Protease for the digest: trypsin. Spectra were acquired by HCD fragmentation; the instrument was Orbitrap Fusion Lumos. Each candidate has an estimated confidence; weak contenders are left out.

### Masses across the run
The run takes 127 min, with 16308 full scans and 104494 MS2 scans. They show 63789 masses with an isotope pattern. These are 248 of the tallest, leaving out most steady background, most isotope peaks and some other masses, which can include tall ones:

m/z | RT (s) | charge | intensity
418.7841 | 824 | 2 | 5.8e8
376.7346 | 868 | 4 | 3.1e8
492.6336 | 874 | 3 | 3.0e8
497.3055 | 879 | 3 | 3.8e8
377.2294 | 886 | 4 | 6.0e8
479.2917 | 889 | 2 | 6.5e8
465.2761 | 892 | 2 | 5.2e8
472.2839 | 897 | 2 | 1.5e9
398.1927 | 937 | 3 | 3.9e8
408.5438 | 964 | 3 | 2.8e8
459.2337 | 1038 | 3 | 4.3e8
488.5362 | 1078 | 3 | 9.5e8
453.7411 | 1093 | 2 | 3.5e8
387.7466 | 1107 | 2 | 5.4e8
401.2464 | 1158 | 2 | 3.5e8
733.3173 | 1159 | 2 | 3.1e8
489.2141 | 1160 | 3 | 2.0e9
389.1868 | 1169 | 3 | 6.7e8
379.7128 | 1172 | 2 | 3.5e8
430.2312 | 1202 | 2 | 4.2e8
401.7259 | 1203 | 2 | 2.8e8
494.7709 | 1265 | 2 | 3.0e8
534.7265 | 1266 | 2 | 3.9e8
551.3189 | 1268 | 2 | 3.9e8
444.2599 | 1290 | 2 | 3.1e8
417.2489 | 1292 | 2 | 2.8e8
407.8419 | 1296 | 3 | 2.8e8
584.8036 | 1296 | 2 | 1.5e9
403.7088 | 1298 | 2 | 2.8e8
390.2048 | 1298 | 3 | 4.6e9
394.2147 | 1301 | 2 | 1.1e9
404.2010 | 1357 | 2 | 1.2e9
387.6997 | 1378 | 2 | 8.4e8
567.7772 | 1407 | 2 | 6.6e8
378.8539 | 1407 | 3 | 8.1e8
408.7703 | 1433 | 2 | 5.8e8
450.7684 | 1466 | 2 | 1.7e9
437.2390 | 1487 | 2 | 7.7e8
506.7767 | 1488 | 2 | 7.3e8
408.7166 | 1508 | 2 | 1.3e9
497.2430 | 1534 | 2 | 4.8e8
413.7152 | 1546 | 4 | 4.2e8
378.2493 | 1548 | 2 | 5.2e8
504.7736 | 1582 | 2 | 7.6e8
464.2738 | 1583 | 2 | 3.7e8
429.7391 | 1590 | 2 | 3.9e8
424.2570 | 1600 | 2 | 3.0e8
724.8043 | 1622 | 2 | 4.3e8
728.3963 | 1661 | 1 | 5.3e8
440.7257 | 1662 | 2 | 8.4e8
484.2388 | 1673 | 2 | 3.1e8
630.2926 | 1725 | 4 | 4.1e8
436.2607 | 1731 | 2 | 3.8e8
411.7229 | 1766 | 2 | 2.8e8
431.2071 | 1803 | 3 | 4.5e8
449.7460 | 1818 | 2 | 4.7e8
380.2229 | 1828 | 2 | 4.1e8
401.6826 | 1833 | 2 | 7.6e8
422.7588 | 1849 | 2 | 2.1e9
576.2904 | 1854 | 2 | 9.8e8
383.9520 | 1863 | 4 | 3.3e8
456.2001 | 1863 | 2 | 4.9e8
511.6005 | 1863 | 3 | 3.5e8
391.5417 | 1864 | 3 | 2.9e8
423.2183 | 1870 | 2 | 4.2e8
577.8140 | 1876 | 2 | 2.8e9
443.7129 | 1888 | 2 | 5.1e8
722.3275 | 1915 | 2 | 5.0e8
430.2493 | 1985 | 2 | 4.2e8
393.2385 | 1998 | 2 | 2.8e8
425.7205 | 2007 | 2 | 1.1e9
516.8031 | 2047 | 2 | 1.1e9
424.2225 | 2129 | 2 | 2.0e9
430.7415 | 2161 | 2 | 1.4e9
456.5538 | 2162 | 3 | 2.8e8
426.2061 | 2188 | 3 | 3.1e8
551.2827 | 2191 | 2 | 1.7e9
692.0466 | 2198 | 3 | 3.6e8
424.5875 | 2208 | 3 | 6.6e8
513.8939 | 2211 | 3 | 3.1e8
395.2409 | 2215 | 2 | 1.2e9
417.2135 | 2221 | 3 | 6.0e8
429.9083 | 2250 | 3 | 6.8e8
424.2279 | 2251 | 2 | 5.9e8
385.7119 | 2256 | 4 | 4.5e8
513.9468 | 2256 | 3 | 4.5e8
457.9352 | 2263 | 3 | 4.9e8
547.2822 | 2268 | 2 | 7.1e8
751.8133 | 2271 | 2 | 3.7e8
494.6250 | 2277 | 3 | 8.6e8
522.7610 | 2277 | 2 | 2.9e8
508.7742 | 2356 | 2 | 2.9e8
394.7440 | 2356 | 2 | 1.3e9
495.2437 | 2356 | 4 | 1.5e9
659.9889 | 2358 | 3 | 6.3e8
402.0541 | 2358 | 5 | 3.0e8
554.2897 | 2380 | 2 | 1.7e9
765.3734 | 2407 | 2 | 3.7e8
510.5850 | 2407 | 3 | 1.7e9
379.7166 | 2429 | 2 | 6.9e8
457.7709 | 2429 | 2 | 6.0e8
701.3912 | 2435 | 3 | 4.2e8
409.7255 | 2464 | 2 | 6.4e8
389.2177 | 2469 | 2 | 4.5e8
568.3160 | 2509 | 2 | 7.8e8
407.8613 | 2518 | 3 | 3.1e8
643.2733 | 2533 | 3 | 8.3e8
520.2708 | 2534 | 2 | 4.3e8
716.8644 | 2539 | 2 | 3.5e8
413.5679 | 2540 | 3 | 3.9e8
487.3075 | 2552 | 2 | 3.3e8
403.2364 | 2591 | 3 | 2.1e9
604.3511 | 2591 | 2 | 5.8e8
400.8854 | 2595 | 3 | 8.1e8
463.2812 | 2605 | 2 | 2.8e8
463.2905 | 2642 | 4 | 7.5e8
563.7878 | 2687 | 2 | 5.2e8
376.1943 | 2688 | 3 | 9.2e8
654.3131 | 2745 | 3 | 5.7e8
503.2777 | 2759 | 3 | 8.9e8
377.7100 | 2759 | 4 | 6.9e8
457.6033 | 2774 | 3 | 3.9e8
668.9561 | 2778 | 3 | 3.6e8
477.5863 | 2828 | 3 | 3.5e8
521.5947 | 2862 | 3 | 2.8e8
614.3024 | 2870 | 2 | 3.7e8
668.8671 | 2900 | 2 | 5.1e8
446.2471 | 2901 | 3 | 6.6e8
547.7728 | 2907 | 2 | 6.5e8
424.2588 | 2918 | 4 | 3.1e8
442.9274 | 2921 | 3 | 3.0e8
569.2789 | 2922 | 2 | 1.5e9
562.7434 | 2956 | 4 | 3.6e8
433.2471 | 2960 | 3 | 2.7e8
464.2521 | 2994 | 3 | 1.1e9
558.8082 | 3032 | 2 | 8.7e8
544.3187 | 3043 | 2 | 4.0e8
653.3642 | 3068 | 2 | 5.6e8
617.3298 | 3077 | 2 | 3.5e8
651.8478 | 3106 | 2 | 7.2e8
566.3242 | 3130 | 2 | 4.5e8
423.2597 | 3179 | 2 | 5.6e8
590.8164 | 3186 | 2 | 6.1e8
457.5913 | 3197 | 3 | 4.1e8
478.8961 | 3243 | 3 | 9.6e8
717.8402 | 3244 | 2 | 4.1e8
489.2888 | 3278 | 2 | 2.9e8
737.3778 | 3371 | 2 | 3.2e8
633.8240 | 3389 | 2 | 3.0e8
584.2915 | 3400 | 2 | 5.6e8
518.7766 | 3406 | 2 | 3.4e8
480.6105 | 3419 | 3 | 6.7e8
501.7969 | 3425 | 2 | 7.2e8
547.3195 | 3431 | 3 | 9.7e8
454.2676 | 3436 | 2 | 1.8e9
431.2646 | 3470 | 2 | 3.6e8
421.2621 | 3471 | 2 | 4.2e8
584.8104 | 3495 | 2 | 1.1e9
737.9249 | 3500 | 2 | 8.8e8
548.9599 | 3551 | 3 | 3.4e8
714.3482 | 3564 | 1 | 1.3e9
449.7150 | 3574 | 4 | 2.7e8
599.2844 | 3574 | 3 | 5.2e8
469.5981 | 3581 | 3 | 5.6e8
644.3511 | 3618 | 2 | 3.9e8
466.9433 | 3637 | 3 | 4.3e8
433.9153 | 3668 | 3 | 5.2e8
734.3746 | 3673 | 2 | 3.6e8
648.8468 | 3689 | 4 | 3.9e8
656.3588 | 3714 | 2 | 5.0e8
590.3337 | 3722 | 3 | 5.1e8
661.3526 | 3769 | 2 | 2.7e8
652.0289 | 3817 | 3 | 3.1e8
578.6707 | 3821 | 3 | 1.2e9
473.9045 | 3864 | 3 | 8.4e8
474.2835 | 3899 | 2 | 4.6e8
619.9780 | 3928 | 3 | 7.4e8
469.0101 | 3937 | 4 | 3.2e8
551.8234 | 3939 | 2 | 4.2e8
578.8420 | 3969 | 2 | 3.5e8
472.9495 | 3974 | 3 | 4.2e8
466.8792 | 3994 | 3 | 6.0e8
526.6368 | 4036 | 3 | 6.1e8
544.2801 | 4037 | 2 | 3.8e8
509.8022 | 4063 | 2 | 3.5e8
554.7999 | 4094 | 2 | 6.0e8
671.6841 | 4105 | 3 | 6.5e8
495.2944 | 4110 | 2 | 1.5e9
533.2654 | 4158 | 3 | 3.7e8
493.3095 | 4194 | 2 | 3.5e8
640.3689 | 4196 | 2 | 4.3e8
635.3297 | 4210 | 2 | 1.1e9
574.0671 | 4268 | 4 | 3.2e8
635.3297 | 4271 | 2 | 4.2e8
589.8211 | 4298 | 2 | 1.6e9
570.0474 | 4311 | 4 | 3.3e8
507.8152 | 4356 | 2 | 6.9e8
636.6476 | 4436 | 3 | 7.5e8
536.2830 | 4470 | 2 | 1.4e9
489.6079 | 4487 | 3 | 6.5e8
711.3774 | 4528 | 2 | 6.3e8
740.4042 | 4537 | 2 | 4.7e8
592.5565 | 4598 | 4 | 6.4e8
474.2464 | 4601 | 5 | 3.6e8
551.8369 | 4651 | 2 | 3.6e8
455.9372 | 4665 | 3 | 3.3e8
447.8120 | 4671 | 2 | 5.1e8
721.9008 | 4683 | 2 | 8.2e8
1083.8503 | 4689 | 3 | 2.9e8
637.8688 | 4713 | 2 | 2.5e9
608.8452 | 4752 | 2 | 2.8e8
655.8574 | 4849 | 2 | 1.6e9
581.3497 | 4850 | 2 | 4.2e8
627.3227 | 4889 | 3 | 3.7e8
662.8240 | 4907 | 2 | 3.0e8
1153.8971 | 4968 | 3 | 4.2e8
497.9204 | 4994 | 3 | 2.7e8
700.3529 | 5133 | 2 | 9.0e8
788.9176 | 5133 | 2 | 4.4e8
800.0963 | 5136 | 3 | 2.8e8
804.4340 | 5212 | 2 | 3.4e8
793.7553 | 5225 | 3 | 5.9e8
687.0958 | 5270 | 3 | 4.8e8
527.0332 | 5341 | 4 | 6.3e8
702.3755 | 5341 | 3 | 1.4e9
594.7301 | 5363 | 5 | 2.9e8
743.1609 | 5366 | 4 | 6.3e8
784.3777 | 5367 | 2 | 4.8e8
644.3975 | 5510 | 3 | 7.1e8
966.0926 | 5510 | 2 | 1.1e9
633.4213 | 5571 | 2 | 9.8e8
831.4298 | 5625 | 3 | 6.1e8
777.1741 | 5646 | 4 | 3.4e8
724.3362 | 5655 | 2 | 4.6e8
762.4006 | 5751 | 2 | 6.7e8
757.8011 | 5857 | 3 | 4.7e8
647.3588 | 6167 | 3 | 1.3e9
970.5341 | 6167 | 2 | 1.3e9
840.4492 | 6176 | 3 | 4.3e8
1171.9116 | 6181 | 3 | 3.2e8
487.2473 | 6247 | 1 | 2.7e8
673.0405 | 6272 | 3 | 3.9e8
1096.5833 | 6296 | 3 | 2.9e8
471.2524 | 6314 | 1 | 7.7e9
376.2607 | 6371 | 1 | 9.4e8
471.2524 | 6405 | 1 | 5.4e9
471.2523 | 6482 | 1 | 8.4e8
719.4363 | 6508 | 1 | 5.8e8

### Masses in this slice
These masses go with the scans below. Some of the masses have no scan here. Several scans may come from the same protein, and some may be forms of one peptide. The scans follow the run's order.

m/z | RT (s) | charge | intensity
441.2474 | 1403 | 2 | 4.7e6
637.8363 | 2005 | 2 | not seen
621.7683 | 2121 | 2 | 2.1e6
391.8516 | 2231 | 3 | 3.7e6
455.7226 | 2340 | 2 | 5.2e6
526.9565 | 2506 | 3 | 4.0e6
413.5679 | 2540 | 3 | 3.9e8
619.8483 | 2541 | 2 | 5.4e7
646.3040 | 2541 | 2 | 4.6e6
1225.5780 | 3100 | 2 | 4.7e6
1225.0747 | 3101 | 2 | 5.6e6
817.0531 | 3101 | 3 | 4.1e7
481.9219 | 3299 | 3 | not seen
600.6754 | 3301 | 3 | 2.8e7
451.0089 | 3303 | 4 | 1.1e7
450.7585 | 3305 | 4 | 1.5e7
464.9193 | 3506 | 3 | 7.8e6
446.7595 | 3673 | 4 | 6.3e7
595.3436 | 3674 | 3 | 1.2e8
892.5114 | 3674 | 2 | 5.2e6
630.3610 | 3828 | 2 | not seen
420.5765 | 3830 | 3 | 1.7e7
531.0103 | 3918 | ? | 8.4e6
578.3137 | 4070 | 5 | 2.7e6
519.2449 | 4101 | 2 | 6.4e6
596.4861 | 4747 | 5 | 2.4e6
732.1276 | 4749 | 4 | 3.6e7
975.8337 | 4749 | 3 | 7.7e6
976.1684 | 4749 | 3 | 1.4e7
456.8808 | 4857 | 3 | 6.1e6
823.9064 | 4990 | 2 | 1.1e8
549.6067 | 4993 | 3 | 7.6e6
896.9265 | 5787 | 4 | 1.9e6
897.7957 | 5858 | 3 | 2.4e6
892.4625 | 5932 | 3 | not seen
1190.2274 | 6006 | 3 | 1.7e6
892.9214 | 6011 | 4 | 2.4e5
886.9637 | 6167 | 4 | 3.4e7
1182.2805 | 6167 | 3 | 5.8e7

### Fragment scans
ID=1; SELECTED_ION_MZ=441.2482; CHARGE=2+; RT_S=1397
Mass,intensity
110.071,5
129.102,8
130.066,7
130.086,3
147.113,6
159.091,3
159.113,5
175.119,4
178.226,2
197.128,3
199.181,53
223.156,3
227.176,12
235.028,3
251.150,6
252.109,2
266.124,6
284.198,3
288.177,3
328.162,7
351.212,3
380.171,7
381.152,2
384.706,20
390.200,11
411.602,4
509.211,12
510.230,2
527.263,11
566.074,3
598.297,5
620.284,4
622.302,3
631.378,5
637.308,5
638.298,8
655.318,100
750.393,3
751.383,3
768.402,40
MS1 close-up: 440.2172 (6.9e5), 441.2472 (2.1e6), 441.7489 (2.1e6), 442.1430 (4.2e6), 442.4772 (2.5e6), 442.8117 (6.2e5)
Labelled peaks: 110.071 immonium H; 129.102 y1-H2O; 130.086 y1-NH3; 147.113 y1; 199.181 a2; 227.176 b2; 252.109 internal-HN; 266.124 internal-GAH; 284.198 b3; 328.162 y6^2+; 380.171 internal-GAHN; 381.152 internal-HNE; 384.706 y7^2+; 390.200 y3; 510.230 y4-NH3; 527.263 y4; 598.297 y5; 637.308 y6-H2O; 638.298 y6-NH3; 655.318 y6; 750.393 y7-H2O; 751.383 y7-NH3; 768.402 y7
Best hit: ILGAHNEK (confident)

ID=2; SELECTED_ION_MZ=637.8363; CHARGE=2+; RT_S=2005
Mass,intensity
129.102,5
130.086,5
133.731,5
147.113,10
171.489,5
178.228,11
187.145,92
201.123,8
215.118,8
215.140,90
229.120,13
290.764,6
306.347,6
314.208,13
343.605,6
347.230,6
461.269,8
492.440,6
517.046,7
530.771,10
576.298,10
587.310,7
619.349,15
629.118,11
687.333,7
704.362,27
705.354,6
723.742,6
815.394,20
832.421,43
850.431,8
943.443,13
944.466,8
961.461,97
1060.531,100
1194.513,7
Labelled peaks: 129.102 y1-H2O; 130.086 y1-NH3; 147.113 y1; 187.145 a2; 201.123 internal-SI; 215.140 b2; 229.120 internal-VE; 314.208 b3; 347.230 y3; 461.269 y4; 530.771 y9^2+; 576.298 y5; 587.310 y10^2+; 687.333 y6-NH3; 704.362 y6; 815.394 y7-NH3; 832.421 y7; 943.443 y8-H2O; 961.461 y8; 1060.531 y9
Best hit: TLVEQQDNSIK (confident)

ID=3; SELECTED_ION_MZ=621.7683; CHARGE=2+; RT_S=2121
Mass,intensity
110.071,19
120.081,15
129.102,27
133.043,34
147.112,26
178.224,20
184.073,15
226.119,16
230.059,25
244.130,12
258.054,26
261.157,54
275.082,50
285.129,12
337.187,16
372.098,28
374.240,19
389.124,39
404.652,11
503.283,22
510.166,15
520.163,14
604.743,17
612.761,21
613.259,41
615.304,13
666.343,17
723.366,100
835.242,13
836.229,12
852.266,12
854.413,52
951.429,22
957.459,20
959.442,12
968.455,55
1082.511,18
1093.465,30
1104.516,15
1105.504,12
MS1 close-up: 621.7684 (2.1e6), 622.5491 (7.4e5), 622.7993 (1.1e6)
Labelled peaks: 129.102 y1-H2O; 133.043 a1; 147.112 y1; 244.130 y2-NH3; 258.054 b2-NH3; 261.157 y2; 275.082 b2; 372.098 b3-NH3; 374.240 y3; 389.124 b3; 503.283 y4; 520.163 b4; 612.761 parent-H2O^2+; 613.259 parent-NH3^2+; 666.343 y5; 723.366 y6; 852.266 b7-NH3; 854.413 y7; 951.429 y8-NH3; 968.455 y8; 1082.511 y9
Best hit: C(+57.02)NNMGYEINK (confident)

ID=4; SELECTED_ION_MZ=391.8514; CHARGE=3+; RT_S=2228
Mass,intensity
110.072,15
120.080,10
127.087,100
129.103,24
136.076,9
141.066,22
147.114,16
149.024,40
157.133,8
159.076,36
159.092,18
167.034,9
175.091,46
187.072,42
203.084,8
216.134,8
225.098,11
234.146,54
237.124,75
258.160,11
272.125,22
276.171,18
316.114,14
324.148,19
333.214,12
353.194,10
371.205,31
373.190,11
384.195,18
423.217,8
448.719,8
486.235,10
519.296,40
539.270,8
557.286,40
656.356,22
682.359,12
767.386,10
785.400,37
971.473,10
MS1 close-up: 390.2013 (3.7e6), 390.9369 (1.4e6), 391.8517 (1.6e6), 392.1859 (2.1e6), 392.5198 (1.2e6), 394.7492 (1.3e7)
Labelled peaks: 110.072 immonium H; 129.103 y1-H2O; 147.114 y1; 159.092 immonium W; 175.091 a2; 203.084 b2; 216.134 y2-H2O; 234.146 y2; 316.114 internal-GEE; 353.194 y3-H2O; 371.205 y3; 384.195 y6-H2O^2+; 423.217 internal-VWH; 448.719 y7-H2O^2+; 486.235 y8^2+; 539.270 y4-H2O; 557.286 y4; 656.356 y5; 767.386 y6-H2O; 785.400 y6; 971.473 y8
Best hit: AMGEEVWHSK (confident)

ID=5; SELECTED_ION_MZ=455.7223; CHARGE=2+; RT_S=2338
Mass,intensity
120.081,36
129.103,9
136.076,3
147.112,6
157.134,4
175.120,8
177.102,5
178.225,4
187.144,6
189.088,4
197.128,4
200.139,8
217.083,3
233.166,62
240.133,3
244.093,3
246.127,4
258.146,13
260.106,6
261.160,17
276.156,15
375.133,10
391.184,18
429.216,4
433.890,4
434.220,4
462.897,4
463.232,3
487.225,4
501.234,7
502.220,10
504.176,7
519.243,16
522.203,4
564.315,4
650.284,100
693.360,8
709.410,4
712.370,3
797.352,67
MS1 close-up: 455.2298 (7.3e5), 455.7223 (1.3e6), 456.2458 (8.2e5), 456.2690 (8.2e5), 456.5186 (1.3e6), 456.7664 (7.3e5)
Labelled peaks: 120.081 immonium F; 129.103 y1-H2O; 147.112 y1; 233.166 a2; 244.093 internal-QD; 258.146 y2-H2O; 260.106 internal-MQ; 261.160 b2; 276.156 y2; 375.133 internal-MQD; 391.184 y3; 501.234 y4-H2O; 502.220 y4-NH3; 504.176 internal-MQDE; 519.243 y4; 522.203 internal-FMQD; 650.284 y5; 797.352 y6
Best hit: LFMQDEK (confident)

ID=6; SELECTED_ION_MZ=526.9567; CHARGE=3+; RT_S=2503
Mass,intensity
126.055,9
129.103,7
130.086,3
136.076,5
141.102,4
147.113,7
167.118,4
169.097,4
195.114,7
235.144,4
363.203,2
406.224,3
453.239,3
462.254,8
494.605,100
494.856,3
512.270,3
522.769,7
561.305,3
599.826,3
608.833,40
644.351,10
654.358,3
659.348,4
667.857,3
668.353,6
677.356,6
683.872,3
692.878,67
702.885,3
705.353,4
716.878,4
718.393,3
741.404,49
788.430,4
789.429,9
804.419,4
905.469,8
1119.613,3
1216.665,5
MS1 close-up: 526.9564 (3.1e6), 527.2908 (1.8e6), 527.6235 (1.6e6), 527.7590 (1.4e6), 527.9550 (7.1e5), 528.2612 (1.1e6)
Labelled peaks: 129.103 y1-H2O; 130.086 y1-NH3; 141.102 internal-PA-CO; 147.113 y1; 167.118 a2; 169.097 internal-PA; 195.114 b2; 363.203 b4; 453.239 y8^2+; 462.254 y13^3+; 494.605 y14^3+; 561.305 b6; 599.826 y11-H2O^2+; 608.833 y11^2+; 644.351 y12^2+; 683.872 y13-H2O^2+; 692.878 y13^2+; 705.353 y6; 716.878 b14^2+; 741.404 y14^2+; 804.419 y7; 905.469 y8; 1119.613 y10; 1216.665 y11
Best hit: PPPAPTLTVDRESAK (confident)

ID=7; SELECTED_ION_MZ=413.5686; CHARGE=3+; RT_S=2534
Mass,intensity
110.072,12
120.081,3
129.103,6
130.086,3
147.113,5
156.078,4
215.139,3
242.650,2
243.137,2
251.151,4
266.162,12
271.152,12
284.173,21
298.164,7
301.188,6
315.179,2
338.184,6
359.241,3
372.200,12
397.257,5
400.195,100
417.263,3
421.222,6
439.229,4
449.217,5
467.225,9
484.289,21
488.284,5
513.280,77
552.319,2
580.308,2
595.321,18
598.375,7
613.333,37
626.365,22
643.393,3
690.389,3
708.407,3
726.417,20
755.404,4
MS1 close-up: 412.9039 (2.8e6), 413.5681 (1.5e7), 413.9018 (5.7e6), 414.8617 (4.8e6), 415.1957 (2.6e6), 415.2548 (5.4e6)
Labelled peaks: 110.072 immonium H; 129.103 y1-H2O; 130.086 y1-NH3; 147.113 y1; 215.139 internal-EL-CO; 242.650 y4^2+; 243.137 internal-EL; 251.151 internal-LH; 266.162 y2-H2O; 271.152 b2; 284.173 y2; 298.164 y5-H2O^2+; 338.184 internal-SLH; 372.200 a3; 397.257 y3; 400.195 b3; 467.225 internal-ESLH; 484.289 y4; 513.280 b4; 595.321 y5-H2O; 613.333 y5; 626.365 b5; 708.407 y6-H2O; 726.417 y6; 755.404 b6
Best hit: RNELLESLHK (confident)

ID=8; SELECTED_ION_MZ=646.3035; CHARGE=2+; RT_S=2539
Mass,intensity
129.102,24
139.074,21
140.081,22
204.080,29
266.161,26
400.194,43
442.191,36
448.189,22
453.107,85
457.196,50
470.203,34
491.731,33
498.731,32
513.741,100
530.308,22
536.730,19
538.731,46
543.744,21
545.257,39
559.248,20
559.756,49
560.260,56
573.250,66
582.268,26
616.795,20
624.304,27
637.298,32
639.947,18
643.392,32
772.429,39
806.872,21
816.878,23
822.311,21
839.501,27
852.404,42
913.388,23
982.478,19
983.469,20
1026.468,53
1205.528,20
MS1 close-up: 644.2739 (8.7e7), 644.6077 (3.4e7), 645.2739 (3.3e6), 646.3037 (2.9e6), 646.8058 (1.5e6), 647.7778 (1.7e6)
Labelled peaks: no assignments
Best hit: unknown

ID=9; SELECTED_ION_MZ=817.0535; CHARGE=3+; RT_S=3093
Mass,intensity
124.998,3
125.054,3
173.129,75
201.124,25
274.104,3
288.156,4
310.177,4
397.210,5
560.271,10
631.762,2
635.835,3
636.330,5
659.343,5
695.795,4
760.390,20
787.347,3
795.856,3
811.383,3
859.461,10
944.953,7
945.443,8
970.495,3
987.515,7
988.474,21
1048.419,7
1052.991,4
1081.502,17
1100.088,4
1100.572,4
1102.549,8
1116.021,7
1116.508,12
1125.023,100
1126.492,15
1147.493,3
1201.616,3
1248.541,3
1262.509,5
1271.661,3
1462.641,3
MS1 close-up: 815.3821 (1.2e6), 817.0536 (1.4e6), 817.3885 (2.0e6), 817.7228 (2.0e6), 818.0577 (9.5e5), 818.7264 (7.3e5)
Labelled peaks: 173.129 a2; 201.124 b2; 274.104 internal-SGE; 288.156 b3; 310.177 y2; 397.210 y3; 560.271 y4; 659.343 y5; 760.390 y6; 795.856 b15^2+; 811.383 parent-NH3^3+; 859.461 y7; 944.953 y16^2+; 945.443 b18^2+; 970.495 y8-NH3; 987.515 y8; 988.474 y17^2+; 1052.991 y18^2+; 1081.502 y19^2+; 1102.549 y9; 1116.021 y20-H2O^2+; 1116.508 y20-NH3^2+; 1125.023 y20^2+; 1201.616 y10; 1248.541 b12; 1462.641 b14
Best hit: SISGESGERTEDVDQVTVYSYK (confident)

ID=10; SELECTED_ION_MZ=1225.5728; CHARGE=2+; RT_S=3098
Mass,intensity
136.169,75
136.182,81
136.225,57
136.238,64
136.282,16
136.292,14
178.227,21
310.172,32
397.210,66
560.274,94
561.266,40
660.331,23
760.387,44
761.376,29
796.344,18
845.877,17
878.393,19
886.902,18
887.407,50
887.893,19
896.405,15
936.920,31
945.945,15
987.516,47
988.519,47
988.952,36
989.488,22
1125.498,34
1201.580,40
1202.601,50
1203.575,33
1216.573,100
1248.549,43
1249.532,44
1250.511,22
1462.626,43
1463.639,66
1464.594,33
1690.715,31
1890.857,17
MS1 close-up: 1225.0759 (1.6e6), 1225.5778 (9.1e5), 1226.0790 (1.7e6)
Labelled peaks: 310.172 y2; 397.210 y3; 560.274 y4; 760.387 y6; 796.344 b15^2+; 845.877 b16^2+; 887.407 b17-H2O^2+; 887.893 b17-NH3^2+; 896.405 b17^2+; 936.920 b18-H2O^2+; 945.945 b18^2+; 988.952 y17^2+; 1125.498 y20^2+; 1202.601 y10; 1216.573 parent-H2O^2+; 1248.549 b12; 1462.626 b14; 1463.639 b14 iso1; 1690.715 b16; 1890.857 b18
Best hit: SISGESGERTEDVDQ(+0.98)VTVYSYK (possible)

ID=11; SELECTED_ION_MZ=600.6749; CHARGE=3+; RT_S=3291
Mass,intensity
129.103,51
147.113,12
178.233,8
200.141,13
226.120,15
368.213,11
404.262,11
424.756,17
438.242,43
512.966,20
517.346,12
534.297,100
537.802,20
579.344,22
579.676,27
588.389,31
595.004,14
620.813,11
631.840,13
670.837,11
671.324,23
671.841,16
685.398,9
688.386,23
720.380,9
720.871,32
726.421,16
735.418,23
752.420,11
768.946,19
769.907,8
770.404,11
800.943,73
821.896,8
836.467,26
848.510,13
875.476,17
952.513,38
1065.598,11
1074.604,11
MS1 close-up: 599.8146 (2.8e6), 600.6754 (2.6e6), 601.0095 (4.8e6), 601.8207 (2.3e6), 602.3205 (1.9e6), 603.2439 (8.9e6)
Labelled peaks: 129.103 y1-H2O; 147.113 y1; 200.141 b2; 226.120 internal-PQ; 368.213 y6^2+; 404.262 y3; 424.756 y7^2+; 517.346 y4; 534.297 y14^3+; 537.802 y9^2+; 579.344 parent-CH4SO^3+; 579.676 parent-CH4SO^3+ iso1; 588.389 y5; 595.004 parent-NH3^3+; 631.840 y11^2+; 688.386 y12^2+; 726.421 b7; 735.418 y6; 752.420 y13^2+; 768.946 y14-CH4SO^2+; 800.943 y14^2+; 836.467 y15^2+; 848.510 y7; 952.513 b9; 1065.598 b10; 1074.604 y9
Best hit: KAPQLTSPELM(+15.99)ALTRK (confident)

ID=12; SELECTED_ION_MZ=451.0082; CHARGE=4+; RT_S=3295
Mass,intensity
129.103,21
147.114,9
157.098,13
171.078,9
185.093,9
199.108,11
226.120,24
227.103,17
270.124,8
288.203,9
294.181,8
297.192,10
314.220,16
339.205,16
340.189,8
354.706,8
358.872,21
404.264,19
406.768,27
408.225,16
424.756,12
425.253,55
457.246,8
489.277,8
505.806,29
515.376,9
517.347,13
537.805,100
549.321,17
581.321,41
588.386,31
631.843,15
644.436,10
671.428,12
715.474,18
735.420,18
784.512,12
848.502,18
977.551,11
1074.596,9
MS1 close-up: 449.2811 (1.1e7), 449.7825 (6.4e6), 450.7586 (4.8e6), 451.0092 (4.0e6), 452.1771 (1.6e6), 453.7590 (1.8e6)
Labelled peaks: 129.103 y1-H2O; 147.114 y1; 157.098 internal-SP-CO; 185.093 internal-SP; 199.108 internal-PE-CO; 226.120 internal-PQ; 227.103 internal-PE; 297.192 b3; 339.205 internal-PQL; 340.189 internal-PEL; 354.706 b7-H2O^2+; 358.872 y9^3+; 404.264 y3; 408.225 b4-NH3; 424.756 y7^2+; 425.253 b4; 489.277 y8^2+; 505.806 y9-CH4SO^2+; 517.347 y4; 537.805 y9^2+; 549.321 y10-CH4SO^2+; 581.321 y10^2+; 588.386 y5; 631.843 y11^2+; 735.420 y6; 784.512 y7-CH4SO; 848.502 y7; 977.551 y8; 1074.596 y9
Best hit: KAPQLTSPELM(+15.99)ALTRK with an M+1 precursor (confident)

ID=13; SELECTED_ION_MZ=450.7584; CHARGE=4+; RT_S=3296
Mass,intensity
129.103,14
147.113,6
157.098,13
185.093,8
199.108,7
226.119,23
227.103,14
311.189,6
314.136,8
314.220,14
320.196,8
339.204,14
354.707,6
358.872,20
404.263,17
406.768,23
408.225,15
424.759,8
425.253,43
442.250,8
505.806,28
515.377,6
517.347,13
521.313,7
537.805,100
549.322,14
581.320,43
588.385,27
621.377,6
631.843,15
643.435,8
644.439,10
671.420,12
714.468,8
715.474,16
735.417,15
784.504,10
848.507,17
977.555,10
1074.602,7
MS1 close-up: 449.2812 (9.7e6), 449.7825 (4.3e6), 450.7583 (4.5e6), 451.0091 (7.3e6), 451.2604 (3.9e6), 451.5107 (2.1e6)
Same neutral mass as scan 11, in a different charge state and at about the same time. Shared peaks include that scan's y4, y5, y6, y7, y7^2+, y9, y9^2+ and y11^2+.
Labelled peaks: 129.103 y1-H2O; 147.113 y1; 157.098 internal-SP-CO; 185.093 internal-SP; 199.108 internal-PE-CO; 226.119 internal-PQ; 227.103 internal-PE; 311.189 b6-H2O^2+; 314.136 internal-SPE; 320.196 b6^2+; 339.204 internal-PQL; 354.707 b7-H2O^2+; 358.872 y9^3+; 404.263 y3; 408.225 b4-NH3; 424.759 y7^2+; 425.253 b4; 505.806 y9-CH4SO^2+; 517.347 y4; 521.313 b5-NH3; 537.805 y9^2+; 549.322 y10-CH4SO^2+; 581.320 y10^2+; 588.385 y5; 621.377 b6-H2O; 631.843 y11^2+; 671.420 y6-CH4SO; 735.417 y6; 784.504 y7-CH4SO; 848.507 y7; 977.555 y8; 1074.602 y9
Best hit: KAPQLTSPELM(+15.99)ALTRK (confident)

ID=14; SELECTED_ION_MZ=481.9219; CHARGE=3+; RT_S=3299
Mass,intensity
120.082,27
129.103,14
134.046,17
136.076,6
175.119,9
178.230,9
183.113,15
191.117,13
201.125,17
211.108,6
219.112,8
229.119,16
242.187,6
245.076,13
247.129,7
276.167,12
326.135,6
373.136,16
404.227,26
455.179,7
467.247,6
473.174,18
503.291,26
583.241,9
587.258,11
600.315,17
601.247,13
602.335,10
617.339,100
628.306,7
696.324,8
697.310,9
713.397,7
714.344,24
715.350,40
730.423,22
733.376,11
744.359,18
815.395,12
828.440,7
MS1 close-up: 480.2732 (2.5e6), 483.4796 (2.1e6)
Labelled peaks: 175.119 y1; 201.125 a2; 211.108 b2-H2O; 229.119 b2; 245.076 internal-DE; 276.167 y2; 326.135 b3-H2O; 373.136 internal-DEQ; 404.227 y3; 455.179 b4-H2O; 503.291 y4; 583.241 b5-H2O; 600.315 y5-NH3; 601.247 b5; 617.339 y5; 696.324 b6-H2O; 697.310 b6-NH3; 713.397 y6-NH3; 730.423 y6
Best hit: EVDEQLLNVQTR (confident)

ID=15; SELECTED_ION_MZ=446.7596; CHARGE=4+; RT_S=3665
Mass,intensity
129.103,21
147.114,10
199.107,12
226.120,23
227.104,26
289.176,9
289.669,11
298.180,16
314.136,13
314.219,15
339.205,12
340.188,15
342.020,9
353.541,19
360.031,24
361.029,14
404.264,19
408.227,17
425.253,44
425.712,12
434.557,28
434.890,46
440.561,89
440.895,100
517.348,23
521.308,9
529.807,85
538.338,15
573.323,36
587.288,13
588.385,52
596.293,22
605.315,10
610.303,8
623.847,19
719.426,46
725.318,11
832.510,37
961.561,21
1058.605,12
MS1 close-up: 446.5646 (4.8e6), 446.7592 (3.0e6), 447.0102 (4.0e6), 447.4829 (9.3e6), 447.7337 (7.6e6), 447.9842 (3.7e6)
Relative to scan 11, this peptide measures about 15.99 Da lighter. The peaks in common include that scan's y1, y3, y4 and y5. Shifted by that mass, divided by the ion's charge: scan 11's y6 to 719.426, y7 to 832.510, y9 to 1058.605, y9^2+ to 529.807, y11^2+ to 623.847.
Labelled peaks: 129.103 y1-H2O; 147.114 y1; 199.107 internal-PE-CO; 226.120 internal-PQ; 227.104 internal-PE; 314.136 internal-SPE; 339.205 internal-PQL; 340.188 internal-PEL; 353.541 y9^3+; 404.264 y3; 408.227 b4-NH3; 425.253 b4; 517.348 y4; 521.308 b5-NH3; 529.807 y9^2+; 538.338 b5; 573.323 y10^2+; 588.385 y5; 623.847 y11^2+; 719.426 y6; 832.510 y7; 961.561 y8; 1058.605 y9
Best hit: KAPQLTSPELMALTRK (confident)

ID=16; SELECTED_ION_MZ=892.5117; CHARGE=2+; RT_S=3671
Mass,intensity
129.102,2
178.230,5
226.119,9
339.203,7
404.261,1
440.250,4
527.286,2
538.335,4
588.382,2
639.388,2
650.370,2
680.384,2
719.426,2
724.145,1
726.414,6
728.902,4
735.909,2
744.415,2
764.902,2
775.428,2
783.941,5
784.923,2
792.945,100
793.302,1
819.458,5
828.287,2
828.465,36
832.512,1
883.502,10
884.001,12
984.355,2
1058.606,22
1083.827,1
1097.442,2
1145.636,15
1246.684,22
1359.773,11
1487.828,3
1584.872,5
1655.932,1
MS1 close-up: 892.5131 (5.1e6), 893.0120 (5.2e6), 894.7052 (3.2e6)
The same neutral mass as scan 15, at another charge and at about the same time. The peaks in common include scan 15's b5, y3, y5, y6, y7 and y9.
Labelled peaks: 129.102 y1-H2O; 226.119 internal-PQ; 339.203 internal-PQL; 404.261 y3; 440.250 internal-PQLT; 527.286 internal-PQLTS; 538.335 b5; 588.382 y5; 639.388 b6; 680.384 y12^2+; 719.426 y6; 726.414 b7; 735.909 y13-NH3^2+; 744.415 y13^2+; 783.941 y14-H2O^2+; 792.945 y14^2+; 819.458 b15^2+; 828.465 y15^2+; 832.512 y7; 883.502 parent-H2O^2+; 884.001 parent-NH3^2+; 1058.606 y9; 1145.636 y10; 1246.684 y11; 1359.773 y12; 1487.828 y13; 1584.872 y14; 1655.932 y15
Best hit: KAPQLTSPELMALTRK (confident)

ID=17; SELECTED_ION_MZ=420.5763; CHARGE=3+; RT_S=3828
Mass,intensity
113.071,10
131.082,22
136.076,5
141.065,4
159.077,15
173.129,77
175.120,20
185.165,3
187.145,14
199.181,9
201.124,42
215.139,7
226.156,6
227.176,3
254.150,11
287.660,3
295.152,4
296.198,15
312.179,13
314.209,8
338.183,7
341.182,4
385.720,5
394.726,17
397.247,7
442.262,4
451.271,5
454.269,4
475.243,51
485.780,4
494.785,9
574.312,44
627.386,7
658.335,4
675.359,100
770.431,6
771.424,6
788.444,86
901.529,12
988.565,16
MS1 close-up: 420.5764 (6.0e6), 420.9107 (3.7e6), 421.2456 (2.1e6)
Labelled peaks: 131.082 a2; 136.076 immonium Y; 141.065 b2-H2O; 159.077 b2; 173.129 internal-IS-CO; 175.120 y1; 187.145 internal-TI-CO; 199.181 internal-IL-CO; 201.124 internal-IS; 215.139 internal-TI; 227.176 internal-IL; 254.150 b3-H2O; 287.660 y4^2+; 295.152 y2-NH3; 296.198 internal-ISI-H2O; 312.179 y2; 314.209 internal-ISI; 338.183 y5^2+; 341.182 b4-H2O; 385.720 y6-H2O^2+; 394.726 y6^2+; 442.262 y7-H2O^2+; 451.271 y7^2+; 454.269 b5-H2O; 475.243 y3; 485.780 y8-H2O^2+; 494.785 y8^2+; 574.312 y4; 658.335 y5-NH3; 675.359 y5; 770.431 y6-H2O; 771.424 y6-NH3; 788.444 y6; 901.529 y7; 988.565 y8
Best hit: GTISILTVYHR (confident)

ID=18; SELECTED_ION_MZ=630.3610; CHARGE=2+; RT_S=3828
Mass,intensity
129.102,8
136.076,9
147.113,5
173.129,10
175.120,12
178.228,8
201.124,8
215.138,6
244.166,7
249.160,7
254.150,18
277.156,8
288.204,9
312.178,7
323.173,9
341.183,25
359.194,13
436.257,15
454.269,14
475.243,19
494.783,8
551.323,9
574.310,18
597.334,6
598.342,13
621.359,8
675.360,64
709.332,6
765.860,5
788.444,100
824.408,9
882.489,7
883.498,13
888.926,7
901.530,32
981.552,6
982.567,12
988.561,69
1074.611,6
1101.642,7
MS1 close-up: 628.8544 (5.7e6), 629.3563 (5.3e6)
Same neutral mass as scan 17, at another charge and at about the same time. Shared peaks include scan 17's y2, y3, y4, y5, y6, y7, y8 and y8^2+.
Labelled peaks: 136.076 immonium Y; 173.129 internal-IS-CO; 175.120 y1; 201.124 internal-IS; 215.138 internal-TI; 244.166 a3; 254.150 b3-H2O; 312.178 y2; 341.183 b4-H2O; 359.194 b4; 454.269 b5-H2O; 475.243 y3; 494.783 y8^2+; 551.323 y9^2+; 574.310 y4; 621.359 parent-H2O^2+; 675.360 y5; 788.444 y6; 901.530 y7; 988.561 y8; 1101.642 y9
Best hit: GTISILTVYHR (confident)

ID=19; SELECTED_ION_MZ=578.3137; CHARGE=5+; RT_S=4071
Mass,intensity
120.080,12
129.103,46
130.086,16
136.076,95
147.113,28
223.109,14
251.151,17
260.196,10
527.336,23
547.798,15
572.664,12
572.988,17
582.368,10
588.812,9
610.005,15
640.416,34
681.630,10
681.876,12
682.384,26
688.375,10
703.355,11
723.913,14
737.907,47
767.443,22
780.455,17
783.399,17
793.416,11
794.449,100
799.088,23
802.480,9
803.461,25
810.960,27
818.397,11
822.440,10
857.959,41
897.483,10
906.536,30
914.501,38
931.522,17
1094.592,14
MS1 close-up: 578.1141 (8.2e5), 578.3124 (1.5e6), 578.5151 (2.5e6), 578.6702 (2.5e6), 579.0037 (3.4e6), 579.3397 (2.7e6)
Labelled peaks: 120.080 immonium F; 129.103 y1-H2O; 130.086 y1-NH3; 136.076 immonium Y; 147.113 y1; 223.109 a2; 610.005 y15^3+; 799.088 y20^3+; 822.440 y13^2+; 857.959 y14^2+; 914.501 y15^2+
Best hit: YSLKPNDQILAEEKHKELFDELVK with an M+1 precursor (probable)

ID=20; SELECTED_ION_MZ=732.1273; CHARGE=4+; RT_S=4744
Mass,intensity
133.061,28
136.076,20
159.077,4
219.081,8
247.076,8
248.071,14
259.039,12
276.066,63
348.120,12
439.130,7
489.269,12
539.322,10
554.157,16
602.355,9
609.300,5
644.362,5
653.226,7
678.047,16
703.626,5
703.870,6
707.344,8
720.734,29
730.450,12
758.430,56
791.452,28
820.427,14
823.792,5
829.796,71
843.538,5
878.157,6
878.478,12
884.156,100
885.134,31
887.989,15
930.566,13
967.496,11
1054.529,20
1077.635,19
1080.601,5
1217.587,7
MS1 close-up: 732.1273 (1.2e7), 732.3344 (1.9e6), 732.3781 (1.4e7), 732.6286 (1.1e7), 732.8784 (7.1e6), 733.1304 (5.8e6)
Labelled peaks: 136.076 immonium Y; 159.077 internal-AS; 248.071 a2; 276.066 b2; 439.130 b3; 489.269 y5; 539.322 y10^2+; 554.157 b4; 602.355 y6; 644.362 y19^3+; 653.226 b5; 678.047 y20^3+; 720.734 y21^3+; 730.450 y7; 758.430 y22^3+; 791.452 y23^3+; 829.796 y24^3+; 843.538 y8; 884.156 y25^3+; 887.989 y18^2+; 930.566 y9; 1077.635 y10; 1080.601 y21^2+
Best hit: DC(+57.02)YDVLQTRPSGAQSGIFSIKLPASSK (confident)
Likely co-fragmented peptide: DMYSFLQDM(+15.99)GLK, charge 2, m/z 732.33; its peaks: 247.076 b2; 707.344 y6; 820.427 y7; 967.496 y8; 1054.529 y9; 1217.587 y10

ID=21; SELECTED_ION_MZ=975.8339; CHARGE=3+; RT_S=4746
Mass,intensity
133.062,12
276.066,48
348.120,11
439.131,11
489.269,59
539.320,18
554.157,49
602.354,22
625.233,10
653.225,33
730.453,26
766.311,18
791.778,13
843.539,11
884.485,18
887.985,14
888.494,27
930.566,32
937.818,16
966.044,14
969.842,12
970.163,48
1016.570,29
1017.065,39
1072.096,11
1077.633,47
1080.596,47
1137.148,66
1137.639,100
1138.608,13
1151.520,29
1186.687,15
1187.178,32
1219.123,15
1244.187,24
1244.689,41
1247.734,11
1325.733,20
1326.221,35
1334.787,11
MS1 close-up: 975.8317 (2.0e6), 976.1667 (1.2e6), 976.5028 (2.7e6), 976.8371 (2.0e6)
The same neutral mass as scan 20, in a different charge state and at about the same time. Shared peaks include that scan's y6, y7, y8, y9, y10, y10^2+, y18^2+ and y21^2+.
Labelled peaks: 276.066 b2; 439.131 b3; 489.269 y5; 539.320 y10^2+; 554.157 b4; 602.354 y6; 625.233 a5; 653.225 b5; 730.453 y7; 766.311 b6; 843.539 y8; 887.985 y18^2+; 888.494 y18^2+ iso1; 930.566 y9; 966.044 y19^2+; 969.842 parent-H2O^3+; 970.163 parent-NH3^3+; 1016.570 y20^2+; 1017.065 y20^2+ iso1; 1072.096 y21-NH3^2+; 1077.633 y10; 1080.596 y21^2+; 1137.148 y22^2+; 1151.520 b9; 1186.687 y23^2+; 1187.178 y23^2+ iso1; 1219.123 b22^2+; 1244.187 y24^2+; 1244.689 y24^2+ iso1; 1247.734 y12; 1325.733 y25^2+; 1334.787 y13
Best hit: DC(+57.02)YDVLQTRPSGAQSGIFSIKLPASSK (confident)

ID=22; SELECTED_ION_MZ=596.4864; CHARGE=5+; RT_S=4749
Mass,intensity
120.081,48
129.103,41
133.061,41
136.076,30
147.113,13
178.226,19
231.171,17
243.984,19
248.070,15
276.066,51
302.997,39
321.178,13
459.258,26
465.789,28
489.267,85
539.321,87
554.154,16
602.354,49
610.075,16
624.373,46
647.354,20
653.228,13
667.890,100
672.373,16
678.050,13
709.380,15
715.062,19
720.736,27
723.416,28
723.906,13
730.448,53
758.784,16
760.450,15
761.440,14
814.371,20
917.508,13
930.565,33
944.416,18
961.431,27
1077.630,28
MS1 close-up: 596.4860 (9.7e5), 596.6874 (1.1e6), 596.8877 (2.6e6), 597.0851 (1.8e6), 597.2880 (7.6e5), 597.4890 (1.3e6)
Labelled peaks: no assignments
Best hit: unknown

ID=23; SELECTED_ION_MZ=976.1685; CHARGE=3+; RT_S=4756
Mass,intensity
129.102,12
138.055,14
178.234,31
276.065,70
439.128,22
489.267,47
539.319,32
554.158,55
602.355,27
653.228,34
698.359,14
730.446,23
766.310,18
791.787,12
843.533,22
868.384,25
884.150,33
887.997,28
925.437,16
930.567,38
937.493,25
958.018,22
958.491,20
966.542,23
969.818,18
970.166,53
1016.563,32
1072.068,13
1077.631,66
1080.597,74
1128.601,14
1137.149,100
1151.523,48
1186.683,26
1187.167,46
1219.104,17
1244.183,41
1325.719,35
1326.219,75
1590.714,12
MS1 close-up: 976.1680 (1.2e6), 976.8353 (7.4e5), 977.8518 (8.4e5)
Labelled peaks: 129.102 y1-H2O; 276.065 b2; 439.128 b3; 489.267 y5; 539.319 y10^2+; 554.158 b4; 602.355 y6; 653.228 b5; 730.446 y7; 766.310 b6; 843.533 y8; 868.384 b16^2+; 884.150 y25^3+; 887.997 y18^2+; 930.567 y9; 937.493 y26^3+; 969.818 parent-H2O^3+; 970.166 parent-NH3^3+; 1016.563 y20^2+; 1072.068 y21-NH3^2+; 1077.631 y10; 1080.597 y21^2+; 1128.601 y22-NH3^2+; 1137.149 y22^2+; 1151.523 b9; 1186.683 y23^2+; 1219.104 b22^2+; 1244.183 y24^2+; 1325.719 y25^2+; 1326.219 y25^2+ iso1
Best hit: DC(+57.02)YDVLQTRPSGAQSGIFSIKLPASSK with an M+1 precursor (confident)

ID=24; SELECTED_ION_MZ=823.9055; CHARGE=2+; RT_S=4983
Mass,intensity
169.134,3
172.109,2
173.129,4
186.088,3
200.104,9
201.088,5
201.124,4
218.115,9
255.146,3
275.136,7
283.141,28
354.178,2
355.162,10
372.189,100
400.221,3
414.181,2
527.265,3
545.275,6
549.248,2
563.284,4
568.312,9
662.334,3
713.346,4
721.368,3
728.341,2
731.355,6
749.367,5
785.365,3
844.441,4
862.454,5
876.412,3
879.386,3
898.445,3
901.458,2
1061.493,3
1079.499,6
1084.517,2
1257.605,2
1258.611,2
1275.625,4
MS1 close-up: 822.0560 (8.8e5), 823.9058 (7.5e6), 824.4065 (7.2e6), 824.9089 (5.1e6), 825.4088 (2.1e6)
Labelled peaks: 173.129 a2; 186.088 internal-GQ; 200.104 y2-H2O; 201.088 y2-NH3; 201.124 b2; 218.115 y2; 275.136 y3; 283.141 internal-PGQ; 354.178 y4-H2O; 355.162 y4-NH3; 372.189 y4; 400.221 b4; 414.181 internal-GC(+57.02)PV; 545.275 b5-H2O; 549.248 internal-AQYW; 563.284 b5; 568.312 y6; 721.368 a6; 728.341 y7; 731.355 b6-H2O; 749.367 b6; 785.365 y8; 844.441 b7-H2O; 862.454 b7; 898.445 y9; 901.458 b8-H2O; 1061.493 b9-H2O; 1079.499 b9; 1257.605 b11-H2O; 1258.611 b11-H2O iso1; 1275.625 b11
Best hit: SIAQYWLGC(+57.02)PVPGQA (confident)

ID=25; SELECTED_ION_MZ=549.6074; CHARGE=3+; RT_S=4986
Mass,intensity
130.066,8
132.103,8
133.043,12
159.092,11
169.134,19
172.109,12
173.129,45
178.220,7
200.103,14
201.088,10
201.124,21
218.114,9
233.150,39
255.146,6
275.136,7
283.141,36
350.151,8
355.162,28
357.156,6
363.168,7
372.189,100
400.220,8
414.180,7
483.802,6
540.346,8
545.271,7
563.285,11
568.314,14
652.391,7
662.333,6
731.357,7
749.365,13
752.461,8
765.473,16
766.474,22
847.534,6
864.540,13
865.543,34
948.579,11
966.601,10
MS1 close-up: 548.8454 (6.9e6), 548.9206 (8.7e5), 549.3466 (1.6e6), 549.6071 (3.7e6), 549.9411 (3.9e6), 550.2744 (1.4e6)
Same neutral mass as scan 24, at another charge and at about the same time. The peaks in common include that scan's b2, b4, b5, b6, y2, y3, y4 and y6.
Labelled peaks: 133.043 immonium C(cam); 159.092 immonium W; 173.129 a2; 200.103 y2-H2O; 201.088 y2-NH3; 201.124 b2; 218.114 y2; 275.136 y3; 283.141 internal-PGQ; 350.151 internal-YW; 355.162 y4-NH3; 363.168 internal-AQY; 372.189 y4; 400.220 b4; 414.180 internal-GC(+57.02)PV; 545.271 b5-H2O; 563.285 b5; 568.314 y6; 731.357 b6-H2O; 749.365 b6
Best hit: SIAQYWLGC(+57.02)PVPGQA (confident)

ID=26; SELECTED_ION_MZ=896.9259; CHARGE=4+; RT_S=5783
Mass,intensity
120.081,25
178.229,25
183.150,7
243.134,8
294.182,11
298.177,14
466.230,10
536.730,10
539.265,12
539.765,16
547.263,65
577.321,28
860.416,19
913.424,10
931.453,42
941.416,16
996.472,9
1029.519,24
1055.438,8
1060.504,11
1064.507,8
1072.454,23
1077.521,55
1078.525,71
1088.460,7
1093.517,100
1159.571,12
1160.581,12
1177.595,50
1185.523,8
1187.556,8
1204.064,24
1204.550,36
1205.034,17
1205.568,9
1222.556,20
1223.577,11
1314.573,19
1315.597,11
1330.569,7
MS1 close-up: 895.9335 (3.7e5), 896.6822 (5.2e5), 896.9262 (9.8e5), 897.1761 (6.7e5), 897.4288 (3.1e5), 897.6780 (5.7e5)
Labelled peaks: no assignments
Best hit: no confident match

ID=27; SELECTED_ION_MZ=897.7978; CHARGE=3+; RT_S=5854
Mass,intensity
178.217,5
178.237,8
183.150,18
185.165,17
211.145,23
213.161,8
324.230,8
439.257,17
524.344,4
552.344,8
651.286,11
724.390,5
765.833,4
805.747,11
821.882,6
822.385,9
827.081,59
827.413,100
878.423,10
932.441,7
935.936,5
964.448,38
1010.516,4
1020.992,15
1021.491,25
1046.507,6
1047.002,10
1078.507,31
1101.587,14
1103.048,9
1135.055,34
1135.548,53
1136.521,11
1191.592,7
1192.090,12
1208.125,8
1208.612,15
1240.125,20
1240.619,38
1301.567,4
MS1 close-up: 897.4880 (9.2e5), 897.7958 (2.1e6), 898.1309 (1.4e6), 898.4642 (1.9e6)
Labelled peaks: 185.165 a2; 213.161 b2; 324.230 internal-PLL; 439.257 internal-PLLD; 552.344 internal-PLLDI; 651.286 y11^2+; 821.882 y14^2+; 822.385 y14^2+ iso1; 827.081 y22^3+; 827.413 y22^3+ iso1; 878.423 y15^2+; 935.936 y16^2+; 964.448 y17^2+; 1020.992 y18^2+; 1021.491 y18^2+ iso1; 1046.507 y19-CH4SO^2+; 1047.002 y19-CH4SO^2+ iso1; 1078.507 y19^2+; 1103.048 y20-CH4SO^2+; 1135.055 y20^2+; 1135.548 y20^2+ iso1; 1191.592 y21^2+; 1192.090 y21^2+ iso1; 1208.125 y22-CH4SO^2+; 1240.125 y22^2+; 1240.619 y22^2+ iso1; 1301.567 y11
Best hit: LVPLLDIGDIIIDGGNSEYRDTM(+15.99)R (probable)

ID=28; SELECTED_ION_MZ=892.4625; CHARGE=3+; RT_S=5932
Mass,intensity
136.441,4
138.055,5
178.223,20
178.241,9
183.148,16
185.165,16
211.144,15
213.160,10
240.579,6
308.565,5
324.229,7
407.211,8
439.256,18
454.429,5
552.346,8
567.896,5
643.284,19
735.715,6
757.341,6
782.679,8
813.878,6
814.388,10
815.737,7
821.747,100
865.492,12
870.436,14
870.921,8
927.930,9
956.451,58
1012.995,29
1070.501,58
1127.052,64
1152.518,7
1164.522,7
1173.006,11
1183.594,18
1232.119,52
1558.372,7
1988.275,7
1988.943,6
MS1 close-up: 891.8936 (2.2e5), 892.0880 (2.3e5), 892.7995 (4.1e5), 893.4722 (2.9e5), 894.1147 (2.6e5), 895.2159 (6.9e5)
Compared with scan 27, the neutral mass is about 16.01 Da lighter. The peaks in common include that scan's b2. Moved by the same mass, divided by the ion's charge: that scan's y11^2+ to 643.284, y14^2+ to 813.878, y15^2+ to 870.436, y16^2+ to 927.930, y17^2+ to 956.451.
Labelled peaks: 183.148 internal-PL-CO; 185.165 a2; 211.144 internal-PL; 213.160 b2; 324.229 internal-PLL; 407.211 y3; 439.256 internal-PLLD; 552.346 internal-PLLDI; 643.284 y11^2+; 757.341 y13^2+; 813.878 y14^2+; 821.747 y22^3+; 870.436 y15^2+; 927.930 y16^2+; 956.451 y17^2+; 1012.995 y18^2+; 1070.501 y19^2+; 1127.052 y20^2+; 1183.594 y21^2+; 1232.119 y22^2+
Best hit: LVPLLDIGDIIIDGGNSEYRDTMR (confident)

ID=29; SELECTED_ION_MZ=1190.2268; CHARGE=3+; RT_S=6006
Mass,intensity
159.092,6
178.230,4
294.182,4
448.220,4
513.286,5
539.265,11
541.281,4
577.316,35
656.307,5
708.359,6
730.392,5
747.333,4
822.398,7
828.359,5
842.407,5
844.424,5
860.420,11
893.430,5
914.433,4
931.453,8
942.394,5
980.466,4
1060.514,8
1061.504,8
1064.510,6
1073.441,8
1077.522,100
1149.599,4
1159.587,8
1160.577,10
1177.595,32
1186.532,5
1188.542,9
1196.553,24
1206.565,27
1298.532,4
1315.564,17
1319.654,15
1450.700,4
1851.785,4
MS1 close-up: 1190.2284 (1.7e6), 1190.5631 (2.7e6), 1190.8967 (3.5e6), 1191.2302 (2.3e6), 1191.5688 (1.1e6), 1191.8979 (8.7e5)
Labelled peaks: 159.092 immonium W; 294.182 y2; 448.220 b4; 539.265 y9^2+; 541.281 internal-PISGW; 577.316 y4; 708.359 y5; 822.398 y6; 842.407 b8-H2O; 860.420 b8; 893.430 y7; 914.433 b9-NH3; 931.453 b9; 980.466 y8; 1060.514 b10-H2O; 1061.504 b10-NH3; 1077.522 y9; 1149.599 a11; 1159.587 b11-H2O; 1160.577 b11-NH3; 1177.595 b11; 1188.542 y10-H2O; 1196.553 y21^2+; 1206.565 y10; 1319.654 y11; 1450.700 y12; 1851.785 y16
Best hit: IGYNPDTVAFVPISGWNGDDMLEPSANMPWFK (probable)

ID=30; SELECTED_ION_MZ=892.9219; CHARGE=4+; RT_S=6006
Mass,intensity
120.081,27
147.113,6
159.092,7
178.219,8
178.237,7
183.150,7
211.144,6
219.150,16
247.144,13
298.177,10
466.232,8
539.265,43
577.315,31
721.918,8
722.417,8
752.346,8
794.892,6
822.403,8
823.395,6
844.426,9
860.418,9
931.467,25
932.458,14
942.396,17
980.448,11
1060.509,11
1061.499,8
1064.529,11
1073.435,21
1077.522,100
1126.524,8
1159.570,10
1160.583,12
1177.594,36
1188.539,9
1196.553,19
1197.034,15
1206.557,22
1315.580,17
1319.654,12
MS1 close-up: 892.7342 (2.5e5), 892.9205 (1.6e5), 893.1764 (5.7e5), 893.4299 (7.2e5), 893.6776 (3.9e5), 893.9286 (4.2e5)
Same neutral mass as scan 29, in a different charge state and at about the same time. Recurring here: that scan's y4, y6, y8, y9, y9^2+, y10, y11 and y21^2+.
Labelled peaks: 120.081 immonium F; 147.113 y1; 159.092 immonium W; 183.150 internal-PI-CO; 211.144 internal-PI; 219.150 internal-FV-CO; 247.144 internal-FV; 298.177 internal-PIS; 539.265 y9^2+; 577.315 y4; 822.403 y6; 860.418 b8; 931.467 b9; 980.448 y8; 1060.509 b10-H2O; 1061.499 b10-NH3; 1077.522 y9; 1159.570 b11-H2O; 1160.583 b11-NH3; 1177.594 b11; 1188.539 y10-H2O; 1196.553 y21^2+; 1206.557 y10; 1319.654 y11
Best hit: IGYNPDTVAFVPISGWNGDDMLEPSANMPWFK (probable)

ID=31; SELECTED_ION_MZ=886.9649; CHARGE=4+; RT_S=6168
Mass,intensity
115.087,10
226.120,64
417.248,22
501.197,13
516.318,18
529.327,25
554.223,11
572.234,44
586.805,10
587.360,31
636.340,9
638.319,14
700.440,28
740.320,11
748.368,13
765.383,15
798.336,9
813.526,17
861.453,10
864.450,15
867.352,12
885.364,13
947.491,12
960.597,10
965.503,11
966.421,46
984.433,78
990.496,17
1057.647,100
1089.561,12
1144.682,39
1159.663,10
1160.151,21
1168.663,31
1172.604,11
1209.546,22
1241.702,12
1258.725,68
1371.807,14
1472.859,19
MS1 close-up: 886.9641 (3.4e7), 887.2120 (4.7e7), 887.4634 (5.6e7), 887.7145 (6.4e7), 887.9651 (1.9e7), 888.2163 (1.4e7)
Labelled peaks: 226.120 internal-PQ; 417.248 y3; 501.197 b5; 516.318 y4; 529.327 y9^2+; 554.223 b6-H2O; 572.234 b6; 587.360 y5; 638.319 internal-PESVPQ; 700.440 y6; 798.336 b8; 813.526 y7; 867.352 b9-H2O; 885.364 b9; 960.597 y8; 966.421 b10-H2O; 984.433 b10; 1057.647 y9; 1144.682 y10; 1160.151 y22-NH3^2+; 1168.663 y22^2+; 1209.546 b12; 1241.702 y11-NH3; 1258.725 y11; 1371.807 y12; 1472.859 y13
Best hit: ADGEQAPESVPQPAGPEALEVTLNSPFLLAVLER (confident)

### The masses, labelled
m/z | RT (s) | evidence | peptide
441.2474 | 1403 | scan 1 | ILGAHNEK
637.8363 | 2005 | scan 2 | TLVEQQDNSIK
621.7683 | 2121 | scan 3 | C(+57.02)NNMGYEINK
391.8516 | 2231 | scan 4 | AMGEEVWHSK
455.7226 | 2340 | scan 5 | LFMQDEK
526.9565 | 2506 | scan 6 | PPPAPTLTVDRESAK
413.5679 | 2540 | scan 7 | RNELLESLHK
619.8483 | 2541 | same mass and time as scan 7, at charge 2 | RNELLESLHK
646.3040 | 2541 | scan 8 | unlabelled
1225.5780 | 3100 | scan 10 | SISGESGERTEDVDQ(+0.98)VTVYSYK (only a guess)
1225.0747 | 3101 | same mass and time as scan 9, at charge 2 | SISGESGERTEDVDQVTVYSYK
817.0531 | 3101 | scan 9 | SISGESGERTEDVDQVTVYSYK
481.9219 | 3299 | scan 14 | EVDEQLLNVQTR
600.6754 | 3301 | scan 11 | KAPQLTSPELM(+15.99)ALTRK
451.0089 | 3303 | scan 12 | KAPQLTSPELM(+15.99)ALTRK with an M+1 precursor
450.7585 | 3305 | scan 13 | KAPQLTSPELM(+15.99)ALTRK
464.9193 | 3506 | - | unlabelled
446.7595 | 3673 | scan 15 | KAPQLTSPELMALTRK
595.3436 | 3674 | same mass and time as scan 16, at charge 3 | KAPQLTSPELMALTRK
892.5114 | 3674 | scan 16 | KAPQLTSPELMALTRK
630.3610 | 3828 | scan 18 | GTISILTVYHR
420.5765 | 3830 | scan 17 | GTISILTVYHR
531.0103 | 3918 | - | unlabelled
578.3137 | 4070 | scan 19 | YSLKPNDQILAEEKHKELFDELVK with an M+1 precursor
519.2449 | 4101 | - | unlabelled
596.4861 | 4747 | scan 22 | unlabelled
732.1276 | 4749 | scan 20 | DC(+57.02)YDVLQTRPSGAQSGIFSIKLPASSK
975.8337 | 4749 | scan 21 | DC(+57.02)YDVLQTRPSGAQSGIFSIKLPASSK
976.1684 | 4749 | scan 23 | DC(+57.02)YDVLQTRPSGAQSGIFSIKLPASSK with an M+1 precursor
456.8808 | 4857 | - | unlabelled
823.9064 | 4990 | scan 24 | SIAQYWLGC(+57.02)PVPGQA
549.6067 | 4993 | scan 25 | SIAQYWLGC(+57.02)PVPGQA
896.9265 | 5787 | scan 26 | unlabelled
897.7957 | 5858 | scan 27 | LVPLLDIGDIIIDGGNSEYRDTM(+15.99)R
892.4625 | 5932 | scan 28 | LVPLLDIGDIIIDGGNSEYRDTMR
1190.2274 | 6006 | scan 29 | IGYNPDTVAFVPISGWNGDDMLEPSANMPWFK
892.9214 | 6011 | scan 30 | IGYNPDTVAFVPISGWNGDDMLEPSANMPWFK
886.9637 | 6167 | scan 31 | ADGEQAPESVPQPAGPEALEVTLNSPFLLAVLER
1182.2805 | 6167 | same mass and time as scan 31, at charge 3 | ADGEQAPESVPQPAGPEALEVTLNSPFLLAVLER